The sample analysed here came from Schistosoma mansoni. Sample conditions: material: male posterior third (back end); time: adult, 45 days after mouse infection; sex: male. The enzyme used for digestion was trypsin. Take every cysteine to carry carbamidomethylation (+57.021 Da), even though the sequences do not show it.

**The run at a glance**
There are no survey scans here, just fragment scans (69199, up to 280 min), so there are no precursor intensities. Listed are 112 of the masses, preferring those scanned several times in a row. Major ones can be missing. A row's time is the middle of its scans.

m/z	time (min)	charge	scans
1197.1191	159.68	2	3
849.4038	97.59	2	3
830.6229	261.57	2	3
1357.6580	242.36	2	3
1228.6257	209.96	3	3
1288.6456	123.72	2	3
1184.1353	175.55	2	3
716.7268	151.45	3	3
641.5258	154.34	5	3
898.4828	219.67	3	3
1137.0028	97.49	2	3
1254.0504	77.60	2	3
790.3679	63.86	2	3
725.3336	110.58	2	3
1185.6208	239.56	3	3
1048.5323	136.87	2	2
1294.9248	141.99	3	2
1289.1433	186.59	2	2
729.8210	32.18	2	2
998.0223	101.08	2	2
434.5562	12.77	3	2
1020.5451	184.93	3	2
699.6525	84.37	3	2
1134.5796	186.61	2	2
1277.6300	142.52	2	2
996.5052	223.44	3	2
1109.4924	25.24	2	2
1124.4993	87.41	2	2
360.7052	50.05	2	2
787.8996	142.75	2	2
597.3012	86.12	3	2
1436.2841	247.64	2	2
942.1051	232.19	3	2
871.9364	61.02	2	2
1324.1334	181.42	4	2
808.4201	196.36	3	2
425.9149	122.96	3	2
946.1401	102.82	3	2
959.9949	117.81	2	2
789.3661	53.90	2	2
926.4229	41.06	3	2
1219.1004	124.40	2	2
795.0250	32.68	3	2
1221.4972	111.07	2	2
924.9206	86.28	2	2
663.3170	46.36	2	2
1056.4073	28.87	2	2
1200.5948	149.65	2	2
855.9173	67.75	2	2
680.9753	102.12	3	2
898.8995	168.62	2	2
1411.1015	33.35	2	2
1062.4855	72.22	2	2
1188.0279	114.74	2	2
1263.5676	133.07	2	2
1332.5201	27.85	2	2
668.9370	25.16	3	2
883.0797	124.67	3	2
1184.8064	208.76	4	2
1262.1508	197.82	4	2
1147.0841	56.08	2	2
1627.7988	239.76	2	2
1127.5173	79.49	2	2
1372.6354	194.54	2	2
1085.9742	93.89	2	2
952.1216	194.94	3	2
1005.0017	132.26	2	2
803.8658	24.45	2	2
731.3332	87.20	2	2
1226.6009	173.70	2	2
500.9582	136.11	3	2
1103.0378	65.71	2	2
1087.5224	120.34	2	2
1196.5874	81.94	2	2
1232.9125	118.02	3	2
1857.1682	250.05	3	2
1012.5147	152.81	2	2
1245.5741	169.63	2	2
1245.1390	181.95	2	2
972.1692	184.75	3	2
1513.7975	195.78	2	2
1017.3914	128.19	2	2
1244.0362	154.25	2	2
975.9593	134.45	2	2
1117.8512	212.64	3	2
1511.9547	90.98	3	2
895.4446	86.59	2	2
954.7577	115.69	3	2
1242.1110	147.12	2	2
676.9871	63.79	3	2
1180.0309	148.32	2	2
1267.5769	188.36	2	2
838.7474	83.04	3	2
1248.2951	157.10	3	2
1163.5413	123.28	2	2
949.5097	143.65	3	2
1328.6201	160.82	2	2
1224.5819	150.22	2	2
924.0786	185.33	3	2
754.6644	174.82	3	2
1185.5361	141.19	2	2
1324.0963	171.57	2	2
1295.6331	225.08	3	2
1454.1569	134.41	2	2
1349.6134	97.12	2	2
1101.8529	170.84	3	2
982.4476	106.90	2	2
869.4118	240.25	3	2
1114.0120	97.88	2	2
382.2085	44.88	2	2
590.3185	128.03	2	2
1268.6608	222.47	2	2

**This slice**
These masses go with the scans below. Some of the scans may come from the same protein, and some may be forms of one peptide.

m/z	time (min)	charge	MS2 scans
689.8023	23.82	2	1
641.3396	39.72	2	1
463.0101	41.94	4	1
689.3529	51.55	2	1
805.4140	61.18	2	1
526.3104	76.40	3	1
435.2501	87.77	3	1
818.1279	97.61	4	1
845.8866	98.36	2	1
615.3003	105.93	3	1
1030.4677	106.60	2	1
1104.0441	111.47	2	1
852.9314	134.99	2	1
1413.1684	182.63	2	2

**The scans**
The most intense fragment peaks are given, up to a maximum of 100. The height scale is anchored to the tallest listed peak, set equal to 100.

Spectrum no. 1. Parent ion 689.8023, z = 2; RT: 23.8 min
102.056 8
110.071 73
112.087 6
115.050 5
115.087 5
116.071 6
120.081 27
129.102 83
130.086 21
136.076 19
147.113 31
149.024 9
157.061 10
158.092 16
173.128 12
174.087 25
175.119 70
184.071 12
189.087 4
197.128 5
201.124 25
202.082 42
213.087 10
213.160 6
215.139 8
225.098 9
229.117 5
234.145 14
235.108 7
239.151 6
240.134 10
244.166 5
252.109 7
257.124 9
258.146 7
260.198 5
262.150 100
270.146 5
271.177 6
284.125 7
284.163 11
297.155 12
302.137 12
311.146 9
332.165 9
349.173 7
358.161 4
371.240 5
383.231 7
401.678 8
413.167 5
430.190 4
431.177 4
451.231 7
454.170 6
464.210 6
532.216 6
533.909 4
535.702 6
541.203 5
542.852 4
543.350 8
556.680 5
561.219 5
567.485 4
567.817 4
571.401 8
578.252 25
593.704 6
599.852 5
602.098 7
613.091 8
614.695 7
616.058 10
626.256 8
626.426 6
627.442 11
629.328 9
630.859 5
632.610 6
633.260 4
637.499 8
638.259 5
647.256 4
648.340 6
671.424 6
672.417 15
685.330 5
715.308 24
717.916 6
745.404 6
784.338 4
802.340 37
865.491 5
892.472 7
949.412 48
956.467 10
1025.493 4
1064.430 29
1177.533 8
Fragment annotation: 175.119: y1 +R | 262.150: y2 +S | 464.210: y4 +SD | 578.252: y5 +N | 715.308: y6 +H | 358.161: y6^2 | 802.340: y7 +S | 401.678: y7^2 | 949.412: y8 +F | 1064.430: y9 +D | 1177.533: y10 +I | 202.082: b2 +NS | 430.190: b4 +ID | 158.092: y1-NH3 | 561.219: y5-NH3 | 184.071: b2-H2O | 297.155: b3-H2O | 413.167: b4-NH3 | 647.256: b6-NH3 | 784.338: b7-NH3 | 174.087: a2 | 173.128: internal SI-CO | 201.124: internal SI | 225.098: internal SH | 229.117: internal ID | 235.108: internal FS | 252.109: internal HN | 454.170: internal HNSD | 110.071: Imm-H | 112.087: Imm-R-NH3 | 120.081: Imm-F
Putative peptide: NSIDFSHNSDSR [confident]

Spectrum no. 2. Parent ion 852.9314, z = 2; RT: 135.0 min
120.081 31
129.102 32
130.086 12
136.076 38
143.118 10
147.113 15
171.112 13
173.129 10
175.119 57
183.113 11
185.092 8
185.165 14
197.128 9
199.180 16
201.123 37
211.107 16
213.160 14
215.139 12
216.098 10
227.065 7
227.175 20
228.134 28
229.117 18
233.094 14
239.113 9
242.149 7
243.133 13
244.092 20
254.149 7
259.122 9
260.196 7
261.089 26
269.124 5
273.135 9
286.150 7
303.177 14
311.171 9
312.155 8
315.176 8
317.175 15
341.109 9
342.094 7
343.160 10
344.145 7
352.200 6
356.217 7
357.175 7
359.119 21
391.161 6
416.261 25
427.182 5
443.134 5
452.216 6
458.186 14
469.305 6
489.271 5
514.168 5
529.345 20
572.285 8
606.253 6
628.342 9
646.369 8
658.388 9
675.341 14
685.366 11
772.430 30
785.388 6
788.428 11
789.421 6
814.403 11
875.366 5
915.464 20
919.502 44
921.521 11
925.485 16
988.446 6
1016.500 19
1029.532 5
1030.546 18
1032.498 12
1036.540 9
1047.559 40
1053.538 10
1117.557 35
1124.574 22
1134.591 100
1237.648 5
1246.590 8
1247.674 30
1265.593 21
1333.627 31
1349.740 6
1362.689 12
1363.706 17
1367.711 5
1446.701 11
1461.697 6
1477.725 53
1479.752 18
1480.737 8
Fragment annotation: 175.119: y1 +R | 303.177: y2 +Q | 416.261: y3 +L | 529.345: y4 +I | 658.388: y5 +E | 772.430: y6 +N | 919.502: y7 +F | 1047.559: y8 +Q | 1134.591: y9 +S | 1247.674: y10 +L | 1362.689: y11 +D | 1477.725: y12 +D | 228.134: b2 +VQ | 343.160: b3 +D | 458.186: b4 +D | 286.150: y2-NH3 | 1117.557: y9-NH3 | 211.107: b2-NH3 | 344.145: internal DDL | 356.217: internal EIL | 357.175: internal NEI | 359.119: internal QDD | 391.161: internal FNE | 120.081: Imm-F
Putative peptide: VQDDLSQFNEILQR [confident]

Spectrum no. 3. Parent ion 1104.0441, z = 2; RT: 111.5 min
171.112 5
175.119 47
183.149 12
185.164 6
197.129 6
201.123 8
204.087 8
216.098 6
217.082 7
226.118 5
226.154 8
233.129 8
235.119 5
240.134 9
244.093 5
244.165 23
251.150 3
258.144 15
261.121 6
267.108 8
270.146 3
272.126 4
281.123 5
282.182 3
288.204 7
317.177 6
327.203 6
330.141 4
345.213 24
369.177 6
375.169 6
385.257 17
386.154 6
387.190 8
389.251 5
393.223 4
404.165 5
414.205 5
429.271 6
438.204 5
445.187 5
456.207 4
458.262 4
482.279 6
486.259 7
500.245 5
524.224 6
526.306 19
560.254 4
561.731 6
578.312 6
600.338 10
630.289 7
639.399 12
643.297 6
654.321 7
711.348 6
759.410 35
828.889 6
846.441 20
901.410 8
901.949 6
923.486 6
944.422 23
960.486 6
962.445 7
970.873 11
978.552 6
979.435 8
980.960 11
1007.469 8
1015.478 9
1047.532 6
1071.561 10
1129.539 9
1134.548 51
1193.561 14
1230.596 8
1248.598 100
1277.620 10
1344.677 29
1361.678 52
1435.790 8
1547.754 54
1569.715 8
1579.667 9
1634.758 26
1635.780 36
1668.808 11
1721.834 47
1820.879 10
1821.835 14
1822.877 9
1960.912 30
Fragment annotation: 175.119: y1 +R | 288.204: y2 +I | 385.257: y3 +P | 759.410: y6 +PYN | 846.441: y7 +S | 960.486: y8 +N | 1047.532: y9 +S | 1134.548: y10 +S | 1248.598: y11 +N | 1361.678: y12 +L | 1547.754: y13 +W | 1721.834: y15 +SS | 1820.879: y16 +V | 258.144: b2 +KE | 387.190: b3 +E | 486.259: b4 +V | 482.279: y4-NH3 | 1230.596: y11-H2O | 1344.677: y12-NH3 | 901.949: y16-H2O^2 | 240.134: b2-H2O | 369.177: b3-H2O | 643.297: b6-NH3 | 458.262: a4 | 233.129: internal PY-CO | 261.121: internal PY | 375.169: internal PYN
Putative peptide: KEEVSSWLNSSNSPYNPIR [confident]

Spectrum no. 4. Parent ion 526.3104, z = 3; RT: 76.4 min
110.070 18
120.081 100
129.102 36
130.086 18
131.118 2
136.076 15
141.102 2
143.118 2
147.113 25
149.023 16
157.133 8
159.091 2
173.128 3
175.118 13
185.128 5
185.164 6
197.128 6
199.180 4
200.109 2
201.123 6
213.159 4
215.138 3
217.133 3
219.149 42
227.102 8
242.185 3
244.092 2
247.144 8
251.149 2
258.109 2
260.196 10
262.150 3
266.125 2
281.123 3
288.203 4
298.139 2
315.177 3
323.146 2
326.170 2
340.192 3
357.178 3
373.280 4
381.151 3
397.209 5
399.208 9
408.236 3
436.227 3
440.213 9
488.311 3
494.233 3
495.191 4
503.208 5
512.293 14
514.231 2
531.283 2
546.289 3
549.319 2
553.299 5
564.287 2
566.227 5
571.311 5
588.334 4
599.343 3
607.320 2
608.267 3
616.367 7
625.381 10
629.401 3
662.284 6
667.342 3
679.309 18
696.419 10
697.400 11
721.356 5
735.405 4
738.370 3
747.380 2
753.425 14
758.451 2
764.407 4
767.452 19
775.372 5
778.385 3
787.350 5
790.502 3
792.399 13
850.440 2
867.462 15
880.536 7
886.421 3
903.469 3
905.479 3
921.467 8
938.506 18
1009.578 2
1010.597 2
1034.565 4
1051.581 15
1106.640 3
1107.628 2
Fragment annotation: 175.118: y1 +R | 262.150: y2 +S | 399.208: y3 +H | 200.109: y3^2 | 512.293: y4 +I | 625.381: y5 +I | 696.419: y6 +A | 767.452: y7 +A | 880.536: y8 +I | 1009.578: y9 +E | 1106.640: y10 +P | 242.185: b2 +LK | 141.102: b3-H2O^2 | 340.192: b7-H2O^2 | 110.070: Imm-H
Putative peptide: LKGTAPEIAAIIHSR [confident]

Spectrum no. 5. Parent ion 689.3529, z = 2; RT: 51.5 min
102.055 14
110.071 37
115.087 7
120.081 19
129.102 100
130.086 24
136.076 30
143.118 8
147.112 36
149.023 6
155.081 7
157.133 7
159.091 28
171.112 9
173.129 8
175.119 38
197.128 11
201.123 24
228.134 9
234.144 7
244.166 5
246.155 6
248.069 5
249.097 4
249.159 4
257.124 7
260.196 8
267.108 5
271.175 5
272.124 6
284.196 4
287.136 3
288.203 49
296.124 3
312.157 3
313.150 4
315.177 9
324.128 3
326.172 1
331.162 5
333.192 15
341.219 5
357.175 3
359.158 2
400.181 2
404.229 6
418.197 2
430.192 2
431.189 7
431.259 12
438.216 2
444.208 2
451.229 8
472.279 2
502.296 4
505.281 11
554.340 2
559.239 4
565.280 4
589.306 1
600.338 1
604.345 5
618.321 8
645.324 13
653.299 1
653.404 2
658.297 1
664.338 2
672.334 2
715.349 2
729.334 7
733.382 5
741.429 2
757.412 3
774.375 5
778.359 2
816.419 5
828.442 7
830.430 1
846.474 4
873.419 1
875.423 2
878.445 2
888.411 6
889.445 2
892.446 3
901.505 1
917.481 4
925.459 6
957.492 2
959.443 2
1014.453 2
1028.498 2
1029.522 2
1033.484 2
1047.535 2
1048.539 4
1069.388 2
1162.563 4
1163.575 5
Fragment annotation: 147.112: y1 +K | 333.192: y2 +W | 404.229: y3 +A | 505.281: y4 +T | 604.345: y5 +V | 733.382: y6 +E | 846.474: y7 +L | 1047.535: y9 +SN | 1162.563: y10 +D | 331.162: b3 +SKD | 418.197: b4 +S | 645.324: b6 +NL | 774.375: b7 +E | 873.419: b8 +V | 129.102: y1-H2O | 130.086: y1-NH3 | 1029.522: y9-H2O | 313.150: b3-H2O | 400.181: b4-H2O | 1028.498: b10-NH3 | 357.175: internal NLE | 430.192: internal DSNL | 444.208: internal SNLE | 102.055: Imm-E | 159.091: Imm-W | 1163.575: y10 iso1
Putative peptide: SKDSNLEVTAWK [confident]

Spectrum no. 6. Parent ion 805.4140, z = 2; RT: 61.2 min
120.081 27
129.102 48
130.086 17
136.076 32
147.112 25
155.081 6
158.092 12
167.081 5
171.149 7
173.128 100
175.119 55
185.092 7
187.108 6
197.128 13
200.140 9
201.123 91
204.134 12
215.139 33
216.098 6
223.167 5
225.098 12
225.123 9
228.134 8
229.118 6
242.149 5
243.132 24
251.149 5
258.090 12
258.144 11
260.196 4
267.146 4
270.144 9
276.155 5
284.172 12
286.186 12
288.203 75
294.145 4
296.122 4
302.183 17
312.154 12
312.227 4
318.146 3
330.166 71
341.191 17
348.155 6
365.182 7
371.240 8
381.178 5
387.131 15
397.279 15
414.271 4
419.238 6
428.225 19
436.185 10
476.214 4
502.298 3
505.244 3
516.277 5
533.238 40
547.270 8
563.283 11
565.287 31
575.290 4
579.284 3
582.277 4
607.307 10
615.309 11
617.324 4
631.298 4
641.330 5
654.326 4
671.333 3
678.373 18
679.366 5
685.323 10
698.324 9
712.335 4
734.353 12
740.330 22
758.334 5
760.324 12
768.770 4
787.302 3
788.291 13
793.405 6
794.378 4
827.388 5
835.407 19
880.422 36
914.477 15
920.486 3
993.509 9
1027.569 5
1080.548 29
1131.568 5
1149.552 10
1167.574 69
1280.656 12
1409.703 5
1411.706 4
Fragment annotation: 147.112: y1 +K | 204.134: y2 +G | 341.191: y3 +H | 428.225: y4 +S | 565.287: y5 +H | 678.373: y6 +L | 880.422: y8 +SD | 993.509: y9 +L | 1080.548: y10 +S | 1167.574: y11 +S | 1280.656: y12 +I | 1409.703: y13 +E | 201.123: b2 +SI | 330.166: b3 +E | 129.102: y1-H2O | 130.086: y1-NH3 | 187.108: y2-NH3 | 547.270: y5-H2O | 1149.552: y11-H2O | 575.290: y11-H2O^2 | 312.154: b3-H2O | 173.128: a2 | 215.139: internal IE-CO | 225.098: internal HS | 225.123: internal IE-H2O | 229.118: internal DL | 243.132: internal IE | 251.149: internal LH
Putative peptide: SIEISSLSDLHSHGK [confident]

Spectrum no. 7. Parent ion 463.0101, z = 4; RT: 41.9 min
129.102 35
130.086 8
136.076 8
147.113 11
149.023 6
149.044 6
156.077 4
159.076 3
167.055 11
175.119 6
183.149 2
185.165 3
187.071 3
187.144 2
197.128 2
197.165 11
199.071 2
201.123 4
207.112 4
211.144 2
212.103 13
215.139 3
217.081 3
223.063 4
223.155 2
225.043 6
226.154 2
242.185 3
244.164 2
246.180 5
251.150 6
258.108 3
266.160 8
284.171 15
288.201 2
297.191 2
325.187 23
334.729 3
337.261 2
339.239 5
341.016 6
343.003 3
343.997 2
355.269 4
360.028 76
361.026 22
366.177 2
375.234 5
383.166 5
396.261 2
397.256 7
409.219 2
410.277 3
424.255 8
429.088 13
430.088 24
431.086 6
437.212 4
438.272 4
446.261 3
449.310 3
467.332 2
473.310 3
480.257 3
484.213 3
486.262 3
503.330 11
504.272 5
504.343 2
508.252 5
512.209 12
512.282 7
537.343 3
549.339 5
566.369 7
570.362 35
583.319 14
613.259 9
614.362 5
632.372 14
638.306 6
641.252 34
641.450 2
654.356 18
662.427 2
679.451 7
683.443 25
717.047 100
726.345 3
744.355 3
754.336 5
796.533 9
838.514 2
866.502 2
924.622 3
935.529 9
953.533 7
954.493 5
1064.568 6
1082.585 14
Fragment annotation: 147.113: y1 +K | 284.171: y2 +H | 397.256: y3 +I | 512.282: y4 +D | 583.319: y5 +A | 654.356: y6 +A | 226.154: b2 +KP | 339.239: b3 +L | 467.332: b4 +K | 866.502: b9 | 953.533: b10 +S | 1082.585: b11 +E | 129.102: y1-H2O | 130.086: y1-NH3 | 266.160: y2-H2O | 935.529: b10-H2O | 1064.568: b11-H2O | 838.514: a9
Putative peptide: KPLKPSGSASEIAADIHK [confident]

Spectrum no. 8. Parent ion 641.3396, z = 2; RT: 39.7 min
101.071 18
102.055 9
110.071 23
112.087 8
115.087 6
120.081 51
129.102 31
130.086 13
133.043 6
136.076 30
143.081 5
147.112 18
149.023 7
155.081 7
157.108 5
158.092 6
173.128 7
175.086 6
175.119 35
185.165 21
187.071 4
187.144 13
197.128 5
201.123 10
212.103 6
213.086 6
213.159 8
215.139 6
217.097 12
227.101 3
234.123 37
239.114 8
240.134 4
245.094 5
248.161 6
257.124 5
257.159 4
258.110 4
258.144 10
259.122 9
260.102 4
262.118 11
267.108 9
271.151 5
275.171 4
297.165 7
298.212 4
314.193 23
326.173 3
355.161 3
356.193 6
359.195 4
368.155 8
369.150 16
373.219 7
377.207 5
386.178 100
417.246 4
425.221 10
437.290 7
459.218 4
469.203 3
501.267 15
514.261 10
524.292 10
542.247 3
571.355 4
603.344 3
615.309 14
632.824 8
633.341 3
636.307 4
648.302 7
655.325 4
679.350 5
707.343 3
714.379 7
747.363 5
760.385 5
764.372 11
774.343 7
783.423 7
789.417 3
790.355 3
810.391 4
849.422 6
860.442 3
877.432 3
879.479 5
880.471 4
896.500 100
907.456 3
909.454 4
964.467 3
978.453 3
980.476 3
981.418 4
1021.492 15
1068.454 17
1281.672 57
Fragment annotation: 175.119: y1 +R | 373.219: y3 +PT | 896.500: y8 | 271.151: b2 +RN | 386.178: b3 +D | 679.350: b6 +PPV | 810.391: b7 +M | 909.454: b8 +V | 157.108: y1-H2O | 158.092: y1-NH3 | 356.193: y3-NH3 | 879.479: y8-NH3 | 369.150: b3-NH3 | 632.824: precursor-NH3^2 | 1281.672: precursor | 425.221: internal PPVM | 524.292: internal PPVMV | 112.087: Imm-R-NH3
Putative peptide: RNDPPVMVPTR [confident]
Likely also present: NFGSYVTHETK/2 at m/z 641.81, with 147.112: y1 | 248.161: y2 | 262.118: b2 | 514.261: y4 | 615.309: y5 | 714.379: y6 | 964.467: y8 | 1021.492: y9

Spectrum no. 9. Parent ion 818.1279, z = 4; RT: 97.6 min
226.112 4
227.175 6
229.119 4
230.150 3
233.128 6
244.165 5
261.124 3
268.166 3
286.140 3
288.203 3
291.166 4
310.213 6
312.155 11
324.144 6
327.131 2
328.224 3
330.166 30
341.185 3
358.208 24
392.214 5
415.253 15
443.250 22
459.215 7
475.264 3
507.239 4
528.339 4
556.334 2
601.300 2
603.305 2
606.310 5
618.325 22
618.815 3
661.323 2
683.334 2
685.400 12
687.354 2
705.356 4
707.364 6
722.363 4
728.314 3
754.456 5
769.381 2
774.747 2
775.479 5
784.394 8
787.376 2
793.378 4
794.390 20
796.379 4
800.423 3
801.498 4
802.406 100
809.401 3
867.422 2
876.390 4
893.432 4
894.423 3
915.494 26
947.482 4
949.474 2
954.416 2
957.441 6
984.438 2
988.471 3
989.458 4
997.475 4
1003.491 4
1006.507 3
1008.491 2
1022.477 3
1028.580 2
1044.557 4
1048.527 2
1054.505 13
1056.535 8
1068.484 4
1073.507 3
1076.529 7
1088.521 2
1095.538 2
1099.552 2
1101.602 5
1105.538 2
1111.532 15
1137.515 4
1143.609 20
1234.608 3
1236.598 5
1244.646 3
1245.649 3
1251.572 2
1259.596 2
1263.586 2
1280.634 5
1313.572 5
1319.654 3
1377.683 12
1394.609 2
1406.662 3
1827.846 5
Fragment annotation: 291.166: y3 +SGK | 392.214: y4 +T | 507.239: y5 +D | 606.310: y6 +V | 707.364: y7 +T | 957.441: y9 +YS | 1054.505: y10 +P | 1111.532: y11 +G | 230.150: b2 +TK | 794.390: b7 | 1022.477: b9 +DI | 1236.598: b11 +TL | 618.815: b11^2 | 1827.846: b16 | 1105.538: b10-H2O | 1319.654: b12-H2O | 954.416: b17-NH3^2
Putative peptide: TKSPNHEDITLTQSCDPSFGPYSTVDTSGK [probable]

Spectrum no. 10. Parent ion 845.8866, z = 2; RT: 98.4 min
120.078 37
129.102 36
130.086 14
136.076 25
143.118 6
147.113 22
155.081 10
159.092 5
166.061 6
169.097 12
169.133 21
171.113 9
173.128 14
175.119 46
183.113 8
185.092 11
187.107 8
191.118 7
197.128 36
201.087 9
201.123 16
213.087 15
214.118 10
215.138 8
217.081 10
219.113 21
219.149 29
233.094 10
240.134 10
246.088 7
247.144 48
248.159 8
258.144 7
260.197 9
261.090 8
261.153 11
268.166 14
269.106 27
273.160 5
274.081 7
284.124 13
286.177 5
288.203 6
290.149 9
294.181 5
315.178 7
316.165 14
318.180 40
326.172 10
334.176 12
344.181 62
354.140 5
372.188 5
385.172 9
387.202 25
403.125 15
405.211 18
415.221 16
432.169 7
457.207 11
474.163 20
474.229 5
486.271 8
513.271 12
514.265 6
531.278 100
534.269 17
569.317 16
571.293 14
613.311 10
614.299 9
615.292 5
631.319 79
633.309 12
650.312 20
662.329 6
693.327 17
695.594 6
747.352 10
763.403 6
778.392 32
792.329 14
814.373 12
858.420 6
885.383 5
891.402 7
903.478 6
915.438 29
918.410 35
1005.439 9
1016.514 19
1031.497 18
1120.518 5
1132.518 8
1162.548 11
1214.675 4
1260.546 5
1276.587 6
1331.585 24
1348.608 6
Fragment annotation: 175.119: y1 +R | 290.149: y2 +D | 534.269: y4 +PF | 631.319: y5 +P | 778.392: y6 +F | 915.438: y7 +H | 1016.514: y8 +T | 1260.546: y10 +ED | 344.181: b3 +ETL | 457.207: b8^2 | 613.311: y5-H2O | 614.299: y5-NH3 | 213.087: b2-H2O | 326.172: b3-H2O | 354.140: internal DTH | 120.078: Imm-F
Putative peptide: ETLSEDTHFPPFDR [confident]

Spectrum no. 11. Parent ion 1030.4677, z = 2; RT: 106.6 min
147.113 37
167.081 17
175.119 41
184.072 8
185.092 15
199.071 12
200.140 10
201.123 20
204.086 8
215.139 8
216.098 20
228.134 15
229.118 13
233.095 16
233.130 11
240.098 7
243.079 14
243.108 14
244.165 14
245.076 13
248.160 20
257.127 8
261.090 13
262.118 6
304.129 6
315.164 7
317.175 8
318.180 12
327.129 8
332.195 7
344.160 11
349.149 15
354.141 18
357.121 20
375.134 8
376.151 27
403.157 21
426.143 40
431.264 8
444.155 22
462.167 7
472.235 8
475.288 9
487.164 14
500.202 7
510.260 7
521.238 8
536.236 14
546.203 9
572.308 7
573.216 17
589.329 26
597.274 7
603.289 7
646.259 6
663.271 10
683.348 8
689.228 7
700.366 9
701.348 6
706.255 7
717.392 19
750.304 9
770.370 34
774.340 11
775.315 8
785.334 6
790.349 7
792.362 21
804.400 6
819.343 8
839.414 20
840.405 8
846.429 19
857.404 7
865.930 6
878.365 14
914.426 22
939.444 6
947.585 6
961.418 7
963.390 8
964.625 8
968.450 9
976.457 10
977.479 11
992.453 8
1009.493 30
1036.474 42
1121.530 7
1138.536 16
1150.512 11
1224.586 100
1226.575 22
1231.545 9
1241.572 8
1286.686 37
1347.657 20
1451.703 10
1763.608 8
Fragment annotation: 147.113: y1 +K | 510.260: y4 +DTF | 770.370: y6 +PY | 857.404: y7 +S | 914.426: y8 +G | 790.349: b6 | 1009.493: y9-H2O
Putative peptide: KYYDGYENIGSPYDTFK [probable]

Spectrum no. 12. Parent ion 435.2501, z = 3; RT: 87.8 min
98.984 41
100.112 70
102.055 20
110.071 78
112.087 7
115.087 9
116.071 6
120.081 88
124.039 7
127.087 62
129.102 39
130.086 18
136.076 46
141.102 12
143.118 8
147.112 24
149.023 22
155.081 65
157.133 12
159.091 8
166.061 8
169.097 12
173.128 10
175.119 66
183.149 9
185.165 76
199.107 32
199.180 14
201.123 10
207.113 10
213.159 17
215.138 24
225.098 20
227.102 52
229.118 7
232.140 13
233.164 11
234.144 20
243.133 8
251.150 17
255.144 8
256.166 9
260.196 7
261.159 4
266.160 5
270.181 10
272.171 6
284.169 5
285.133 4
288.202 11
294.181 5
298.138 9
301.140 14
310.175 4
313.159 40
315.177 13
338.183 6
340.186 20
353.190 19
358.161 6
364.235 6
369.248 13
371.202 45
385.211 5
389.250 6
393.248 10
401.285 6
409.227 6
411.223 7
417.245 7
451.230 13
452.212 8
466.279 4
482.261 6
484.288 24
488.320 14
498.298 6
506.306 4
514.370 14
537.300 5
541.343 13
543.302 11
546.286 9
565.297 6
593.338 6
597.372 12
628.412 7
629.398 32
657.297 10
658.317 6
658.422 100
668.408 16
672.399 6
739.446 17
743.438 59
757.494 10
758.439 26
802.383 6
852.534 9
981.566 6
Fragment annotation: 147.112: y1 +K | 234.144: y2 +S | 371.202: y3 +H | 484.288: y4 +I | 597.372: y5 +L | 668.408: y6 +A | 739.446: y7 +A | 852.534: y8 +L | 981.566: y9 +E | 155.081: b2 +GP | 452.212: b5 +APE | 565.297: b6 +L | 129.102: y1-H2O | 130.086: y1-NH3 | 353.190: y3-H2O | 466.279: y4-H2O | 127.087: a2 | 537.300: a6 | 256.166: internal LAA | 298.138: internal APE | 338.183: internal IHS | 340.186: internal PEL | 364.235: internal LIH | 369.248: internal LAAL | 385.211: internal ELAA | 411.223: internal APEL | 482.261: internal PELAA | 102.055: Imm-E | 110.071: Imm-H
Putative peptide: GPAPELAALIHSK [confident]

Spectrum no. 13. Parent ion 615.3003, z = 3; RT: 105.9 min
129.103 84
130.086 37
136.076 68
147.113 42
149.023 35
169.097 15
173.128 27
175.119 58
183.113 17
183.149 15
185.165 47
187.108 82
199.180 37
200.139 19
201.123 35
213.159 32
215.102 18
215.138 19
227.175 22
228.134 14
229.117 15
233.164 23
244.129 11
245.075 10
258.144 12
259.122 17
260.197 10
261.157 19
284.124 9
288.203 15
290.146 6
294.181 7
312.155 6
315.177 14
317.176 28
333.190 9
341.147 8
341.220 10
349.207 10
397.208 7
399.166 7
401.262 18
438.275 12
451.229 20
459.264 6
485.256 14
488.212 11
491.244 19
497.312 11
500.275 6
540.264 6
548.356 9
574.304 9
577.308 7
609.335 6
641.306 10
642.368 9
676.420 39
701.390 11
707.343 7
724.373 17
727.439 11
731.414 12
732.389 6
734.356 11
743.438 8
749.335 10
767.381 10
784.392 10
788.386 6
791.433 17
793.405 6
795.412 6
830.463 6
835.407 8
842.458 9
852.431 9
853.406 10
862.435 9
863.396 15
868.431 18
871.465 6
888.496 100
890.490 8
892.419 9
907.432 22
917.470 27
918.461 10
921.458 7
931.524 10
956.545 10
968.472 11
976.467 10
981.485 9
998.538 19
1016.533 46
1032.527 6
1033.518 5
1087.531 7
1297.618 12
Fragment annotation: 147.113: y1 +K | 261.157: y2 +N | 835.407: y7 | 892.419: y8 +G | 853.406: b7 | 129.103: y1-H2O | 130.086: y1-NH3 | 244.129: y2-NH3 | 734.356: y13-H2O^2 | 341.147: b3-H2O | 488.212: b4-H2O | 136.076: Imm-Y
Putative peptide: DDKFIYAVGCTEALNK [probable]

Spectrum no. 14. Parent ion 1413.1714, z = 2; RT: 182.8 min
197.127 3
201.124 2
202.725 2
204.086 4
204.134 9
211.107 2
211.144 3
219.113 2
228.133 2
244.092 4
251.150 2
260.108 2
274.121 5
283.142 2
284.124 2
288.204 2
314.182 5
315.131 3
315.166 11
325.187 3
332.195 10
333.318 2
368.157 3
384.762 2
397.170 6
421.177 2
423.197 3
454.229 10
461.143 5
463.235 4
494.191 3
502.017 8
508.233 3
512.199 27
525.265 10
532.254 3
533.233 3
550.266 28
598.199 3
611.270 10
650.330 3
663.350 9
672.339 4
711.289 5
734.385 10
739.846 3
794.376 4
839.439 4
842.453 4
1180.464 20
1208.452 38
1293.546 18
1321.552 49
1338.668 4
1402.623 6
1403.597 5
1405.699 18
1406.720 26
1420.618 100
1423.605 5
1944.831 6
Fragment annotation: 204.134: y2 +GK | 332.195: y3 +Q | 463.235: y4 +M | 550.266: y5 +S | 663.350: y6 +L | 734.385: y7 +A | 1405.699: y13 | 211.107: b2 +LN[-17.0265] | 397.170: b4 +GE | 512.199: b5 +D | 611.270: b6 +V | 1208.452: b11 | 1321.552: b12 +L | 1420.618: b13 +V | 314.182: y3-H2O | 315.166: y3-NH3 | 532.254: y5-H2O | 533.233: y5-NH3 | 494.191: b5-H2O | 1402.623: b13-H2O | 1403.597: b13-NH3 | 1180.464: a11 | 1293.546: a12 | 197.127: internal VP | 201.124: internal LS | 211.144: internal PL | 219.113: internal AF | 228.133: internal LN | 244.092: internal QD | 251.150: internal HL | 260.108: internal VC | 315.131: internal NEA | 325.187: internal PLN | 454.229: internal PLNE | 461.143: internal CGQD | 525.265: internal PLNEA | 672.339: internal PLNEAF
Putative peptide: LN[-17.0265]GEDVCGQDHLVPLNEAFALSMQGK [likely]

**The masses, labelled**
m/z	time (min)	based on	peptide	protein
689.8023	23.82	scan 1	NSIDFSHNSDSR	Galectin domain-containing protein (A0A3Q0KNB5)
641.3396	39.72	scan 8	RNDPPVMVPTR	Galectin domain-containing protein (A0A3Q0KNB5)
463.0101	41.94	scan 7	KPLKPSGSASEIAADIHK	Galectin domain-containing protein (A0A3Q0KNB5)
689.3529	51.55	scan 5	SKDSNLEVTAWK	Galectin domain-containing protein (A0A3Q0KNB5)
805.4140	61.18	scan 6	SIEISSLSDLHSHGK	Galectin domain-containing protein (A0A3Q0KNB5)
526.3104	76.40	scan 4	LKGTAPEIAAIIHSR	Galectin domain-containing protein (A0A3Q0KNB5)
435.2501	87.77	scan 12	GPAPELAALIHSK	Galectin domain-containing protein (A0A3Q0KNB5)
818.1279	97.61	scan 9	TKSPNHEDITLTQSCDPSFGPYSTVDTSGK	Galectin domain-containing protein (A0A3Q0KNB5)
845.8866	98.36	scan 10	ETLSEDTHFPPFDR	Galectin domain-containing protein (A0A3Q0KNB5)
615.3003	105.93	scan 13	DDKFIYAVGCTEALNK	Similar to tetraspanin TE736 (A0A5K4FFE6)
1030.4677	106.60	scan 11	KYYDGYENIGSPYDTFK	Galectin domain-containing protein (A0A3Q0KNB5)
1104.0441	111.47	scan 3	KEEVSSWLNSSNSPYNPIR	Galectin domain-containing protein (A0A3Q0KNB5)
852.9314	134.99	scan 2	VQDDLSQFNEILQR	Similar to tetraspanin TE736 (A0A5K4FFE6)
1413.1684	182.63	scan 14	LN[-17.0265]GEDVCGQDHLVPLNEAFALSMQGK (uncertain)	Galectin domain-containing protein (A0A3Q0KNB5), if the peptide is right

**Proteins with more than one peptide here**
- Scans 1, 3, 4, 5, 6, 7, 8, 9, 10, 11 and 12: 11 peptides of Galectin domain-containing protein (A0A3Q0KNB5). These scans cover residues 190-200, 212-223, 253-264, 485-515, 525-539, 542-554, 601-663 and 801-819 of its 1156 residues. Scan 14 may belong here too.
- Scans 2 and 13: 2 peptides of Similar to tetraspanin TE736 (A0A5K4FFE6). These scans cover residues 35-48 and 167-182 of its 228 residues.